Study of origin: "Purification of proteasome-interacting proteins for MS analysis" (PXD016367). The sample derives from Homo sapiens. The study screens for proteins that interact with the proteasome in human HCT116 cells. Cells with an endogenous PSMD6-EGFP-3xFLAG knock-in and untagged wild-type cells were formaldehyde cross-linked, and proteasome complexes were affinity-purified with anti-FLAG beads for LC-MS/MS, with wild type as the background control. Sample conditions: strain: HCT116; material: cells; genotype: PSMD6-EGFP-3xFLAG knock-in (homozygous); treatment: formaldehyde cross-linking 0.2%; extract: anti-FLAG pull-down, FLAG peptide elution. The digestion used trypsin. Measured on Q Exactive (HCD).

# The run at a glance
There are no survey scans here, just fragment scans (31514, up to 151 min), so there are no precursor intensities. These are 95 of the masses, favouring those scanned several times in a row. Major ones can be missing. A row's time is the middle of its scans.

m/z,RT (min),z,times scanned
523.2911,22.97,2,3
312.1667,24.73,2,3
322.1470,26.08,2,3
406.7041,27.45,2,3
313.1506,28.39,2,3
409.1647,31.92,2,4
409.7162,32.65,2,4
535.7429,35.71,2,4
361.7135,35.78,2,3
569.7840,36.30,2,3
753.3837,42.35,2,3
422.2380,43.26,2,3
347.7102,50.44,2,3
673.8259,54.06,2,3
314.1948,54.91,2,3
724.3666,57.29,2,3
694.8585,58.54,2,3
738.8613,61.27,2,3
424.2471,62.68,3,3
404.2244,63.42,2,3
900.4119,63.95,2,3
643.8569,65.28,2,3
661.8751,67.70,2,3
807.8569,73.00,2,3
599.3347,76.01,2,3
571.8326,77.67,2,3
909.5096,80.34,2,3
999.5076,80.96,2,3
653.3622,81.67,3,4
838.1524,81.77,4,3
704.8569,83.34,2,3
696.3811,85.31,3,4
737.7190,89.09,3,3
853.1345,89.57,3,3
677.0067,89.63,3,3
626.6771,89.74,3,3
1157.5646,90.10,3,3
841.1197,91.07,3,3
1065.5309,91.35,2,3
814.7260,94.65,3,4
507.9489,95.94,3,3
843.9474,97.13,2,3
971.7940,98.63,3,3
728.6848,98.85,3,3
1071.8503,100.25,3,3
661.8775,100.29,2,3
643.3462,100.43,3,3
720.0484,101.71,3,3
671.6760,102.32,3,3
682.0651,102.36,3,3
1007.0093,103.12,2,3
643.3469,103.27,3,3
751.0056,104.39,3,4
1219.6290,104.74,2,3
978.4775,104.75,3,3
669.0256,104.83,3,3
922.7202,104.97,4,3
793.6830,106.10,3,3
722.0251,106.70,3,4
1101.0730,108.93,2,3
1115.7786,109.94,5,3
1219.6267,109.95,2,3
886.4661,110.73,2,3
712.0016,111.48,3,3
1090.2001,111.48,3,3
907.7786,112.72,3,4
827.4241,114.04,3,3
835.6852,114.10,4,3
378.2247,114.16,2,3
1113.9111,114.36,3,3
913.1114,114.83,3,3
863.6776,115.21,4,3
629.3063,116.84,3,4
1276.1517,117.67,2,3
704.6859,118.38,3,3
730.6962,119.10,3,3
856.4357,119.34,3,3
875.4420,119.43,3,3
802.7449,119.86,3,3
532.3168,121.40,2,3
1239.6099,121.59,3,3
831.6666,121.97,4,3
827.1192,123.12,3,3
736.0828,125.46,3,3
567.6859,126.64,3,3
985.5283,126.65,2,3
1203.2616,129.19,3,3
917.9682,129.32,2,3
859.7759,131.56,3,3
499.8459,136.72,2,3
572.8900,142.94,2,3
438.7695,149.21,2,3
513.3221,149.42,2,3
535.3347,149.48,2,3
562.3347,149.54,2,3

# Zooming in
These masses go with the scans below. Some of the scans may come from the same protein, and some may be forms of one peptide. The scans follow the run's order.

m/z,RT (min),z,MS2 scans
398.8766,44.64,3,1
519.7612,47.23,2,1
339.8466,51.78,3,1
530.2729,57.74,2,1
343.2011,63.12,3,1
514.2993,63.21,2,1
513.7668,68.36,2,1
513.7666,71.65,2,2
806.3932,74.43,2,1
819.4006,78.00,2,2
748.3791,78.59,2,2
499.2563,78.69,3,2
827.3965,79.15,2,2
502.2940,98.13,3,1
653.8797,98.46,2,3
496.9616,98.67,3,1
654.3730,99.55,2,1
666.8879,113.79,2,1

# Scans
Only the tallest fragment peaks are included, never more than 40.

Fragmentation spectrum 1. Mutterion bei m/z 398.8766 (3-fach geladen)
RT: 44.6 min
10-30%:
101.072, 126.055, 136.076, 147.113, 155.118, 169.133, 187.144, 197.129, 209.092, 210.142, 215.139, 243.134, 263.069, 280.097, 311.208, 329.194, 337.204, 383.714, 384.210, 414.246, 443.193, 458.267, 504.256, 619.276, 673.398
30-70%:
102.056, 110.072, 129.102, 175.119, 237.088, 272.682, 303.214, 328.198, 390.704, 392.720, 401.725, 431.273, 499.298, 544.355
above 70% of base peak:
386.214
Peptide call: KC(+47.98)LEELQKR
Assignment confidence: 90%
From: Proteasome subunit beta type-2 (PSMB2, P49721)
Explained peaks: {"y1+": 175.119, "y2+": 303.214, "y3+": 431.273, "y4+": 544.355, "y4++": 272.682, "y5+": 673.398, "y5++": 337.204, "y6++": 401.725, "y7++": 458.267, "b2+": 280.097, "y3-NH3+": 414.246, "y5-H2O++": 328.198, "y6-H2O++": 392.720, "b2-NH3+": 263.069, "internal LE-CO": 215.139, "internal LE": 243.134, "immonium Q": 101.072, "immonium E": 102.056}

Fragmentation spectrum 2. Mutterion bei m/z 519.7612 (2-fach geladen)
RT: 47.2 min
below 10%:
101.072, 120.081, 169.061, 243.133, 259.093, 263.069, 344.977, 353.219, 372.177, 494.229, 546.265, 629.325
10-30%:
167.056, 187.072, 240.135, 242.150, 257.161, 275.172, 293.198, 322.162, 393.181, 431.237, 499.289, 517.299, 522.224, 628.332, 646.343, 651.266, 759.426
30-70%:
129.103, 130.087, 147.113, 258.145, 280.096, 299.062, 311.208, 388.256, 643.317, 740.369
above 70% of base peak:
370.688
Compared with scan 1, the neutral mass is about 156.10 Da lighter. Recurring here: scan 1's b2+. Moved by the same mass: scan 1's y2+ to 147.113 (y1+ here), y3+ to 275.172 (y2+ here), y4+ to 388.256 (y3+ here), y5+ to 517.299 (y4+ here).
Peptide call: KC(+47.98)LEELQK
Assignment confidence: 65%
From: Proteasome subunit beta type-2 (PSMB2, P49721), if the peptide is right
Explained peaks: {"y1+": 147.113, "y2+": 275.172, "y3+": 388.256, "y4+": 517.299, "y5+": 646.343, "y6+": 759.426, "b2+": 280.096, "b3+": 393.181, "b4+": 522.224, "b5+": 651.266, "y1-H2O+": 129.103, "y1-NH3+": 130.087, "y2-H2O+": 257.161, "y2-NH3+": 258.145, "y4-H2O+": 499.289, "y5-H2O+": 628.332, "b2-NH3+": 263.069, "a4+": 494.229, "internal LQ": 242.150, "internal LE": 243.133, "internal EE": 259.093, "internal LEE": 372.177, "immonium Q": 101.072}

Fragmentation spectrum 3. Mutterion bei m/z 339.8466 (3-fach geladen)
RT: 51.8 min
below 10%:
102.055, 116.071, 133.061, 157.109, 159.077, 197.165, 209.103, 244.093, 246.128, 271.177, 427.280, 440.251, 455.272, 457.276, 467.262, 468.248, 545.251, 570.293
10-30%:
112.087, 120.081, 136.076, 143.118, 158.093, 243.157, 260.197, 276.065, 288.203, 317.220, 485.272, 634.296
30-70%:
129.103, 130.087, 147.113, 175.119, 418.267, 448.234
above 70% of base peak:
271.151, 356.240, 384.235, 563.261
Peptide call: RNLADC(+57.02)LR
Assignment confidence: 99%
From: Proteasome subunit beta type-2 (PSMB2, P49721)
Explained peaks: {"y1+": 175.119, "y2+": 288.203, "y3+": 448.234, "y4+": 563.261, "y5+": 634.296, "b2+": 271.151, "b3+": 384.235, "b4+": 455.272, "y1-H2O+": 157.109, "y1-NH3+": 158.093, "y2-NH3+": 271.177, "y4-H2O+": 545.251, "a2+": 243.157, "a3+": 356.240, "a4+": 427.280, "internal DC(+57.02)": 276.065, "immonium R-NH3": 112.087}

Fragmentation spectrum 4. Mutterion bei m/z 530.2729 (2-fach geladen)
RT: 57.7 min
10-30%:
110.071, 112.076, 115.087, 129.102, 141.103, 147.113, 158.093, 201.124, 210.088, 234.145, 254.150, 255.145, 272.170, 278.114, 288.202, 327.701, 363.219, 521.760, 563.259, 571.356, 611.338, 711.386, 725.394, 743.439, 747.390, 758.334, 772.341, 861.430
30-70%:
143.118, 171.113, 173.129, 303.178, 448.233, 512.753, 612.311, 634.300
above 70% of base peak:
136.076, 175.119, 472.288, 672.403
Against scan 3, the neutral mass is about 42.01 Da heavier. Shared peaks include scan 3's y1+, y2+, y3+, y4+ and y5+.
Peptide call: (+42.01)-RNLADC(+57.02)LR
Assignment confidence: 90%
From: Proteasome subunit beta type-2 (PSMB2, P49721)
Explained peaks: {"y1+": 175.119, "y2+": 288.202, "y3+": 448.233, "y4+": 563.259, "y5+": 634.300, "y6+": 747.390, "y7+": 861.430, "b5+": 612.311, "b6+": 772.341, "y1-NH3+": 158.093, "parent-NH3++": 521.760}

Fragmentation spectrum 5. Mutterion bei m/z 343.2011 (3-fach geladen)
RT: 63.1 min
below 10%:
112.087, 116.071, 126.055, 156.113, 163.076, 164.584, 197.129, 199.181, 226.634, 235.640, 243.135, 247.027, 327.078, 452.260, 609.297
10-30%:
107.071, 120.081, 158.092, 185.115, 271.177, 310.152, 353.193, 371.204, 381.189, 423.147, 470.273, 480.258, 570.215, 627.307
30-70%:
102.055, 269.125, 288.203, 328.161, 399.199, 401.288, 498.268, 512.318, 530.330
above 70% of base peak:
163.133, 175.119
Peptide call: (+42.01)-ERAVELLR
Assignment confidence: 85%
From: Proteasome subunit beta type-2 (PSMB2, P49721)
Explained peaks: {"y1+": 175.119, "y2+": 288.203, "y3+": 401.288, "y4+": 530.330, "b2+": 328.161, "b2++": 164.584, "b3+": 399.199, "b4+": 498.268, "b5+": 627.307, "y1-NH3+": 158.092, "y2-NH3+": 271.177, "y4-H2O+": 512.318, "b2-H2O+": 310.152, "b3-H2O+": 381.189, "b4-H2O+": 480.258, "b5-H2O+": 609.297, "a3+": 371.204, "a4+": 470.273, "internal EL": 243.135, "immonium E": 102.055, "immonium R-NH3": 112.087}

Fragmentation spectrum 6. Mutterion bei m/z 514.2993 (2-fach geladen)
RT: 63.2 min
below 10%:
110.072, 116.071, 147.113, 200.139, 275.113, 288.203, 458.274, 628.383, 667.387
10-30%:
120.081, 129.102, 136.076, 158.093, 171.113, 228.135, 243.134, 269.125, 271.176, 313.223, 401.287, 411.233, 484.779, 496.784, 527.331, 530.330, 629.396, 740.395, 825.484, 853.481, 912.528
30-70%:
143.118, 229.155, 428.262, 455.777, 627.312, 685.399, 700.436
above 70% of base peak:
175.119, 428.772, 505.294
Same neutral mass as scan 5, at another charge and at about the same time. The peaks in common include scan 5's b5+, y1+, y2+, y3+ and y4+.
Peptide call: (+42.01)-ERAVELLR
Assignment confidence: 60%
From: Proteasome subunit beta type-2 (PSMB2, P49721), if the peptide is right
Explained peaks: {"y1+": 175.119, "y2+": 288.203, "y3+": 401.287, "y4+": 530.330, "y5+": 629.396, "y6+": 700.436, "y7++": 428.772, "b5+": 627.312, "b6+": 740.395, "b7+": 853.481, "y1-NH3+": 158.093, "y2-NH3+": 271.176, "a7+": 825.484, "parent-H2O++": 505.294, "internal AV-CO": 143.118, "internal AV": 171.113, "internal EL": 243.134}

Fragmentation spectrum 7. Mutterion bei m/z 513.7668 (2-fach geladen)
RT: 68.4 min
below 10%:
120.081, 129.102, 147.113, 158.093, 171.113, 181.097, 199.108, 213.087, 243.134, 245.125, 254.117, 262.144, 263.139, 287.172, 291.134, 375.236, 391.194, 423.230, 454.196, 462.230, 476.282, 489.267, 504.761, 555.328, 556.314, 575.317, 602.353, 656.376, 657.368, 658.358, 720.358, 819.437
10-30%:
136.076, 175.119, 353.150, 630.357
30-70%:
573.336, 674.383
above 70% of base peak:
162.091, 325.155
Peptide call: (+26.02)-YYTPTISR
Assignment confidence: 85%
From: Proteasome subunit beta type-2 (PSMB2, P49721)
Explained peaks: {"y1+": 175.119, "y3+": 375.236, "y4+": 476.282, "y5+": 573.336, "y5++": 287.172, "y6+": 674.383, "b2+": 353.150, "b3+": 454.196, "y1-NH3+": 158.093, "y2-NH3+": 245.125, "y5-H2O+": 555.328, "y5-NH3+": 556.314, "y6-H2O+": 656.376, "y7-H2O+": 819.437, "a1+": 162.091, "a2+": 325.155, "parent-H2O++": 504.761, "internal TP-CO": 171.113, "internal TP-H2O": 181.097, "internal TP": 199.108, "immonium Y": 136.076}

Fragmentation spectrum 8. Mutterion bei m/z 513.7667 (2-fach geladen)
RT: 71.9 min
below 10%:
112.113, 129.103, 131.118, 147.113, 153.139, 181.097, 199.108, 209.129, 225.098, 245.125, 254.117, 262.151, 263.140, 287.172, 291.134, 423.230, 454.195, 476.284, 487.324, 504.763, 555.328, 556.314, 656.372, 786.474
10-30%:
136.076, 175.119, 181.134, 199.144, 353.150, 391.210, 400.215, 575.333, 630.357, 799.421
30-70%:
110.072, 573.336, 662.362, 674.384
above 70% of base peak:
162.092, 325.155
Same precursor as scan 7, but 4 min later. Recurring here: scan 7's b2+, b3+, y1+, y4+, y5+, y5++ and y6+.
Peptide call: (+26.02)-YYTPTISR
Assignment confidence: 85%
From: Proteasome subunit beta type-2 (PSMB2, P49721)
Explained peaks: {"y1+": 175.119, "y2+": 262.151, "y4+": 476.284, "y5+": 573.336, "y5++": 287.172, "y6+": 674.384, "b2+": 353.150, "b3+": 454.195, "y2-NH3+": 245.125, "y5-H2O+": 555.328, "y5-NH3+": 556.314, "y6-H2O+": 656.372, "a1+": 162.092, "a2+": 325.155, "parent-H2O++": 504.763, "internal TP-H2O": 181.097, "internal TP": 199.108, "immonium Y": 136.076}

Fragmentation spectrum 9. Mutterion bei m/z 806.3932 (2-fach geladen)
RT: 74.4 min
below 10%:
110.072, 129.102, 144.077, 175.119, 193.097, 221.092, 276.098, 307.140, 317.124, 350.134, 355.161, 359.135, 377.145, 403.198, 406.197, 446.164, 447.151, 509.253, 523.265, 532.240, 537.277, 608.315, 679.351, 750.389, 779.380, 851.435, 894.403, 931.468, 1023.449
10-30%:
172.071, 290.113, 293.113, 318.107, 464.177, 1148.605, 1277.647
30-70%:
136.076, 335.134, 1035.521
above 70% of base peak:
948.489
Peptide call: NGYELSPTAAANFTR
Assignment confidence: 99%
From: Proteasome subunit beta type-2 (PSMB2, P49721)
Explained peaks: {"y1+": 175.119, "y4+": 537.277, "y5+": 608.315, "y6+": 679.351, "y7+": 750.389, "y8+": 851.435, "y9+": 948.489, "y10+": 1035.521, "y11+": 1148.605, "y12+": 1277.647, "b2+": 172.071, "b3+": 335.134, "b4+": 464.177, "y9-NH3+": 931.468, "b3-H2O+": 317.124, "b3-NH3+": 318.107, "b4-H2O+": 446.164, "b4-NH3+": 447.151, "a2+": 144.077, "a3+": 307.140, "internal GY-CO": 193.097, "internal GY": 221.092, "internal YE": 293.113, "internal GYE": 350.134, "internal YEL": 406.197, "immonium Y": 136.076}
Probable co-eluting peptide: QLFHPEQLITGKEDAANNYAR [z=3] - y4+ 523.265, y7+ 779.380, y8+ 894.403, y9+ 1023.449

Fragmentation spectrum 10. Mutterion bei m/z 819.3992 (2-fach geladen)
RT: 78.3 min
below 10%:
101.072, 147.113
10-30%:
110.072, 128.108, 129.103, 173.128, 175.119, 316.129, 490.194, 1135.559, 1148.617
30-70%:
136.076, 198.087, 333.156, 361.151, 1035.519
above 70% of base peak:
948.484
Peptide call: (+26.02)-NGYELSPTAAANFTR
Assignment confidence: 40%
From: Proteasome subunit beta type-2 (PSMB2, P49721), if the peptide is right
Explained peaks: {"y1+": 175.119, "y9+": 948.484, "y10+": 1035.519, "y11+": 1148.617, "b2+": 198.087, "b3+": 361.151, "b4+": 490.194, "a3+": 333.156, "immonium Y": 136.076}

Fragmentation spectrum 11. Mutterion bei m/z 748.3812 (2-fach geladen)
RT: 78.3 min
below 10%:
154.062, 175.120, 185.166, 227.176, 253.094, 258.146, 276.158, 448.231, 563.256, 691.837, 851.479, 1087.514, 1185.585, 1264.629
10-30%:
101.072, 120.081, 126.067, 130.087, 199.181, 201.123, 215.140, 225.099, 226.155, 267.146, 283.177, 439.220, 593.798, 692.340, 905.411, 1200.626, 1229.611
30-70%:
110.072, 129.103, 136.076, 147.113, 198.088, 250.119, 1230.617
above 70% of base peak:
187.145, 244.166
Peptide call: (+26.02)-NGIHDLDNISFPK
Assignment confidence: 85%
From: Proteasome subunit beta type-2 (PSMB2, P49721)
Explained peaks: {"y1+": 147.113, "y2+": 244.166, "y10+": 1185.585, "b2+": 198.088, "b4+": 448.231, "b5+": 563.256, "b8+": 905.411, "y1-H2O+": 129.103, "y1-NH3+": 130.087, "y2-H2O+": 226.155, "b10-H2O+": 1087.514, "a3+": 283.177, "immonium H": 110.072, "immonium F": 120.081}

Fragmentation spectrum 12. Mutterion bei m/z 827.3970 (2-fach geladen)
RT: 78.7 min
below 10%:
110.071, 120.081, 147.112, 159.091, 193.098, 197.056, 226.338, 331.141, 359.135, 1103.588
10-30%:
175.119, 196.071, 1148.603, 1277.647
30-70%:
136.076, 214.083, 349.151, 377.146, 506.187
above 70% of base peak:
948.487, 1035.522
Peptide call: (+42.01)-NGYELSPTAAANFTR
Assignment confidence: 35%
From: Proteasome subunit beta type-2 (PSMB2, P49721), if the peptide is right
Explained peaks: {"y1+": 175.119, "y9+": 948.487, "y10+": 1035.522, "y11+": 1148.603, "y12+": 1277.647, "b2+": 214.083, "b3+": 377.146, "b4+": 506.187, "b2-H2O+": 196.071, "b2-NH3+": 197.056, "b3-H2O+": 359.135, "a3+": 349.151, "immonium F": 120.081, "immonium Y": 136.076}

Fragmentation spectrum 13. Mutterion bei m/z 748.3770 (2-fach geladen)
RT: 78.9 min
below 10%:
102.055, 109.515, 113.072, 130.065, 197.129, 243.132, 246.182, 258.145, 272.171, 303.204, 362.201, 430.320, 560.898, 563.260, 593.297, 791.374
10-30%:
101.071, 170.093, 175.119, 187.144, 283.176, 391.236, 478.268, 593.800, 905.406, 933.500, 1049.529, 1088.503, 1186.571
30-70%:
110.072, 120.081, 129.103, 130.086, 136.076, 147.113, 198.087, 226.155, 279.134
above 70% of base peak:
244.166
The same precursor as scan 11. Recurring here: that scan's b2+, b5+, b8+, y1+ and y2+.
Peptide call: (+26.02)-NGIHDLDNISFPK
Assignment confidence: 85%
From: Proteasome subunit beta type-2 (PSMB2, P49721)
Explained peaks: {"y1+": 147.113, "y2+": 244.166, "y3+": 391.236, "y4+": 478.268, "y8+": 933.500, "y10++": 593.297, "b2+": 198.087, "b5+": 563.260, "b7+": 791.374, "b8+": 905.406, "y1-H2O+": 129.103, "y1-NH3+": 130.086, "y2-H2O+": 226.155, "b10-NH3+": 1088.503, "a1+": 113.072, "a2+": 170.093, "a3+": 283.176, "immonium H": 110.072, "immonium F": 120.081, "y10++ M+1": 593.800}

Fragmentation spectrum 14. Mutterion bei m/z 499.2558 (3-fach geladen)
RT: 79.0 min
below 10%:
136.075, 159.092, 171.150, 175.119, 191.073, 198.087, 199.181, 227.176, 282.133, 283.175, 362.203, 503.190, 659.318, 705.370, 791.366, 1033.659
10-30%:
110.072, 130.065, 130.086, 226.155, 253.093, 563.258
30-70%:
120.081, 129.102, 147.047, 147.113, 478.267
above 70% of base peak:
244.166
Same neutral mass as scan 11, at another charge. Recurring here: scan 11's b2+, b5+, y1+ and y2+.
Peptide call: (+26.02)-NGIHDLDNISFPK
Assignment confidence: 85%
From: Proteasome subunit beta type-2 (PSMB2, P49721)
Explained peaks: {"y1+": 147.113, "y2+": 244.166, "y4+": 478.267, "b2+": 198.087, "b5+": 563.258, "b5++": 282.133, "b7+": 791.366, "y1-H2O+": 129.102, "y1-NH3+": 130.086, "y2-H2O+": 226.155, "b6-NH3+": 659.318, "a3+": 283.175, "internal HD": 253.093, "immonium H": 110.072, "immonium F": 120.081}

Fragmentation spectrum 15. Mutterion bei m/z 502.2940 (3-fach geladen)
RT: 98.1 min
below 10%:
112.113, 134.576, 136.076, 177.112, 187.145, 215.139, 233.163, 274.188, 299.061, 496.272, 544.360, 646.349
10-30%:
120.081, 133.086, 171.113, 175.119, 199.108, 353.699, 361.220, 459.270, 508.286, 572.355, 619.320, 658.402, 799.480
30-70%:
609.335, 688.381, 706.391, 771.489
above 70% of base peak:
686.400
Peptide call: (+42.01)-RFILNLPTFSVR
Assignment confidence: 85%
From: Proteasome subunit beta type-2 (PSMB2, P49721)
Explained peaks: {"y1+": 175.119, "y2+": 274.188, "y3+": 361.220, "y4+": 508.286, "y5+": 609.335, "y6+": 706.391, "y6++": 353.699, "b3+": 459.270, "b4+": 572.355, "b5+": 686.400, "b6+": 799.480, "y6-H2O+": 688.381, "a4+": 544.360, "a5+": 658.402, "a6+": 771.489, "internal PT-CO": 171.113, "internal PT": 199.108, "immonium F": 120.081}

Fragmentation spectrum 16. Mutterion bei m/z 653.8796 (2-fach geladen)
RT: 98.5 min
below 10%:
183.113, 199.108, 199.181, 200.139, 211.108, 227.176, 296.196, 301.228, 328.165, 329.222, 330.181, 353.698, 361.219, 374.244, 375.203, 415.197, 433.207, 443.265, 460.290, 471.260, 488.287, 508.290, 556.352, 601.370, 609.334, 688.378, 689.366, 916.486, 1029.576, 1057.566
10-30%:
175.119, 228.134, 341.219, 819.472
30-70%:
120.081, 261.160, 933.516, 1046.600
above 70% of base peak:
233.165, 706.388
Against scan 15, this peptide measures about 198.12 Da lighter. The peaks in common include scan 15's y1+, y3+, y4+, y5+, y6+ and y6++. Moved by the same mass: that scan's b3+ to 261.160 (b2+ here), b4+ to 374.244 (b3+ here), b5+ to 488.287 (b4+ here), b6+ to 601.370 (b5+ here).
Peptide call: FILNLPTFSVR
Assignment confidence: 99%
From: Proteasome subunit beta type-2 (PSMB2, P49721)
Explained peaks: {"y1+": 175.119, "y3+": 361.219, "y4+": 508.290, "y5+": 609.334, "y6+": 706.388, "y6++": 353.698, "y7+": 819.472, "y8+": 933.516, "y9+": 1046.600, "b2+": 261.160, "b3+": 374.244, "b4+": 488.287, "b5+": 601.370, "y6-H2O+": 688.378, "y6-NH3+": 689.366, "y8-NH3+": 916.486, "y9-NH3+": 1029.576, "b4-NH3+": 471.260, "a2+": 233.165, "a4+": 460.290, "internal PT": 199.108, "internal IL-CO": 199.181, "internal LN-CO": 200.139, "internal IL": 227.176, "internal LN": 228.134, "internal ILN": 341.219, "internal PTFS": 433.207, "immonium F": 120.081}

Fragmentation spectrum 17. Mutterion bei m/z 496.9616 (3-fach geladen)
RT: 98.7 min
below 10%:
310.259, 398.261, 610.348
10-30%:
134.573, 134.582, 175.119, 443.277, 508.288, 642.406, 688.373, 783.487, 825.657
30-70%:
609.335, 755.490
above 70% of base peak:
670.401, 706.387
Relative to scan 15, this peptide measures about 16.00 Da lighter. Recurring here: scan 15's y1+, y4+, y5+ and y6+. Moved by the same mass: that scan's b3+ to 443.277, b5+ to 670.401, b6+ to 783.487.
Peptide call: (+26.02)-RFILNLPTFSVR
Assignment confidence: 85%
From: Proteasome subunit beta type-2 (PSMB2, P49721)
Explained peaks: {"y1+": 175.119, "y4+": 508.288, "y5+": 609.335, "y6+": 706.387, "b3+": 443.277, "b5+": 670.401, "b6+": 783.487, "y6-H2O+": 688.373, "a5+": 642.406, "a6+": 755.490}

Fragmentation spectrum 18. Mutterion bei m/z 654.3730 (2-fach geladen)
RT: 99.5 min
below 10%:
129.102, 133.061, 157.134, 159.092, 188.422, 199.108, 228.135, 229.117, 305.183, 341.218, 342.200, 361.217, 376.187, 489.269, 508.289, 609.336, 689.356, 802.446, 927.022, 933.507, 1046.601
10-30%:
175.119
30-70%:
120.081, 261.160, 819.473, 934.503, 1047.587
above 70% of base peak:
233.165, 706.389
Compared with scan 16, the neutral mass is about 0.99 Da heavier. Shared peaks include that scan's b2+, y1+, y3+, y4+, y5+, y6+ and y7+. Moved by the same mass: scan 16's b4+ to 489.269, y8+ to 934.503, y9+ to 1047.587.
Peptide call: FILN(+0.98)LPTFSVR
Assignment confidence: 99%
From: Proteasome subunit beta type-2 (PSMB2, P49721)
Explained peaks: {"y1+": 175.119, "y3+": 361.217, "y4+": 508.289, "y5+": 609.336, "y6+": 706.389, "y7+": 819.473, "y8+": 934.503, "y9+": 1047.587, "b2+": 261.160, "b4+": 489.269, "y6-NH3+": 689.356, "y7-NH3+": 802.446, "a2+": 233.165, "internal PT": 199.108, "internal LN(+0.98)": 229.117, "internal ILN(+0.98)": 342.200, "immonium F": 120.081}

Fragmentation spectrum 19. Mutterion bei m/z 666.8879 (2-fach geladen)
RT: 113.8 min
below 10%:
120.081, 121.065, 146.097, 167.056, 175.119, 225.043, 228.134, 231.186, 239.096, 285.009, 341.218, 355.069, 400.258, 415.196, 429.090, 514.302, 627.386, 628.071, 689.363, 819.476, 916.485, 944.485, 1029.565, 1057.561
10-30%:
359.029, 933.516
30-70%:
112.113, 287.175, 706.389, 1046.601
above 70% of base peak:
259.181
Relative to scan 16, this peptide measures about 26.02 Da heavier. Shared peaks include that scan's y1+, y6+, y7+, y8+ and y9+. Shifted by that mass: that scan's b2+ to 287.175, b3+ to 400.258, b4+ to 514.302, b5+ to 627.386.
Peptide call: (+26.02)-FILNLPTFSVR
Assignment confidence: 80%
From: Proteasome subunit beta type-2 (PSMB2, P49721), if the peptide is right
Explained peaks: {"y1+": 175.119, "y6+": 706.389, "y7+": 819.476, "y8+": 933.516, "y9+": 1046.601, "b2+": 287.175, "b3+": 400.258, "b4+": 514.302, "b5+": 627.386, "y6-NH3+": 689.363, "y8-NH3+": 916.485, "y9-NH3+": 1029.565, "a1+": 146.097, "a2+": 259.181, "internal LN": 228.134, "internal ILN": 341.218, "immonium F": 120.081}

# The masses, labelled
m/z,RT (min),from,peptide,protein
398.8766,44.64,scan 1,KC(+47.98)LEELQKR,PSMB2
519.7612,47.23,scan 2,KC(+47.98)LEELQK (uncertain),"PSMB2, if the peptide is right"
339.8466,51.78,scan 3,RNLADC(+57.02)LR,PSMB2
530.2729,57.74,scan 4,(+42.01)-RNLADC(+57.02)LR,PSMB2
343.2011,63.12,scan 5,(+42.01)-ERAVELLR,PSMB2
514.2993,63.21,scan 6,(+42.01)-ERAVELLR (uncertain),"PSMB2, if the peptide is right"
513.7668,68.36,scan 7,(+26.02)-YYTPTISR,PSMB2
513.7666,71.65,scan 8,(+26.02)-YYTPTISR,PSMB2
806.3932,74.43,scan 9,NGYELSPTAAANFTR,PSMB2
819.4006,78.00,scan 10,(+26.02)-NGYELSPTAAANFTR (only a guess),"PSMB2, if the peptide is right"
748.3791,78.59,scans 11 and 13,(+26.02)-NGIHDLDNISFPK,PSMB2
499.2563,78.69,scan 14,(+26.02)-NGIHDLDNISFPK,PSMB2
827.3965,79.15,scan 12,(+42.01)-NGYELSPTAAANFTR (only a guess),"PSMB2, if the peptide is right"
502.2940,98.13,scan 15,(+42.01)-RFILNLPTFSVR,PSMB2
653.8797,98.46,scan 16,FILNLPTFSVR,PSMB2
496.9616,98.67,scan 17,(+26.02)-RFILNLPTFSVR,PSMB2
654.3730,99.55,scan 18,FILN(+0.98)LPTFSVR,PSMB2
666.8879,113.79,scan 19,(+26.02)-FILNLPTFSVR (uncertain),"PSMB2, if the peptide is right"

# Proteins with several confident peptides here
- Scans 1, 3, 4, 5, 7, 8, 9, 11, 13, 14, 15, 16, 17 and 18: 8 peptides of Proteasome subunit beta type-2 (PSMB2, P49721). These scans cover residues 71-93, 146-181 and 186-198 of its 201 residues. Scans 2, 6, 10, 12 and 19 may belong here too.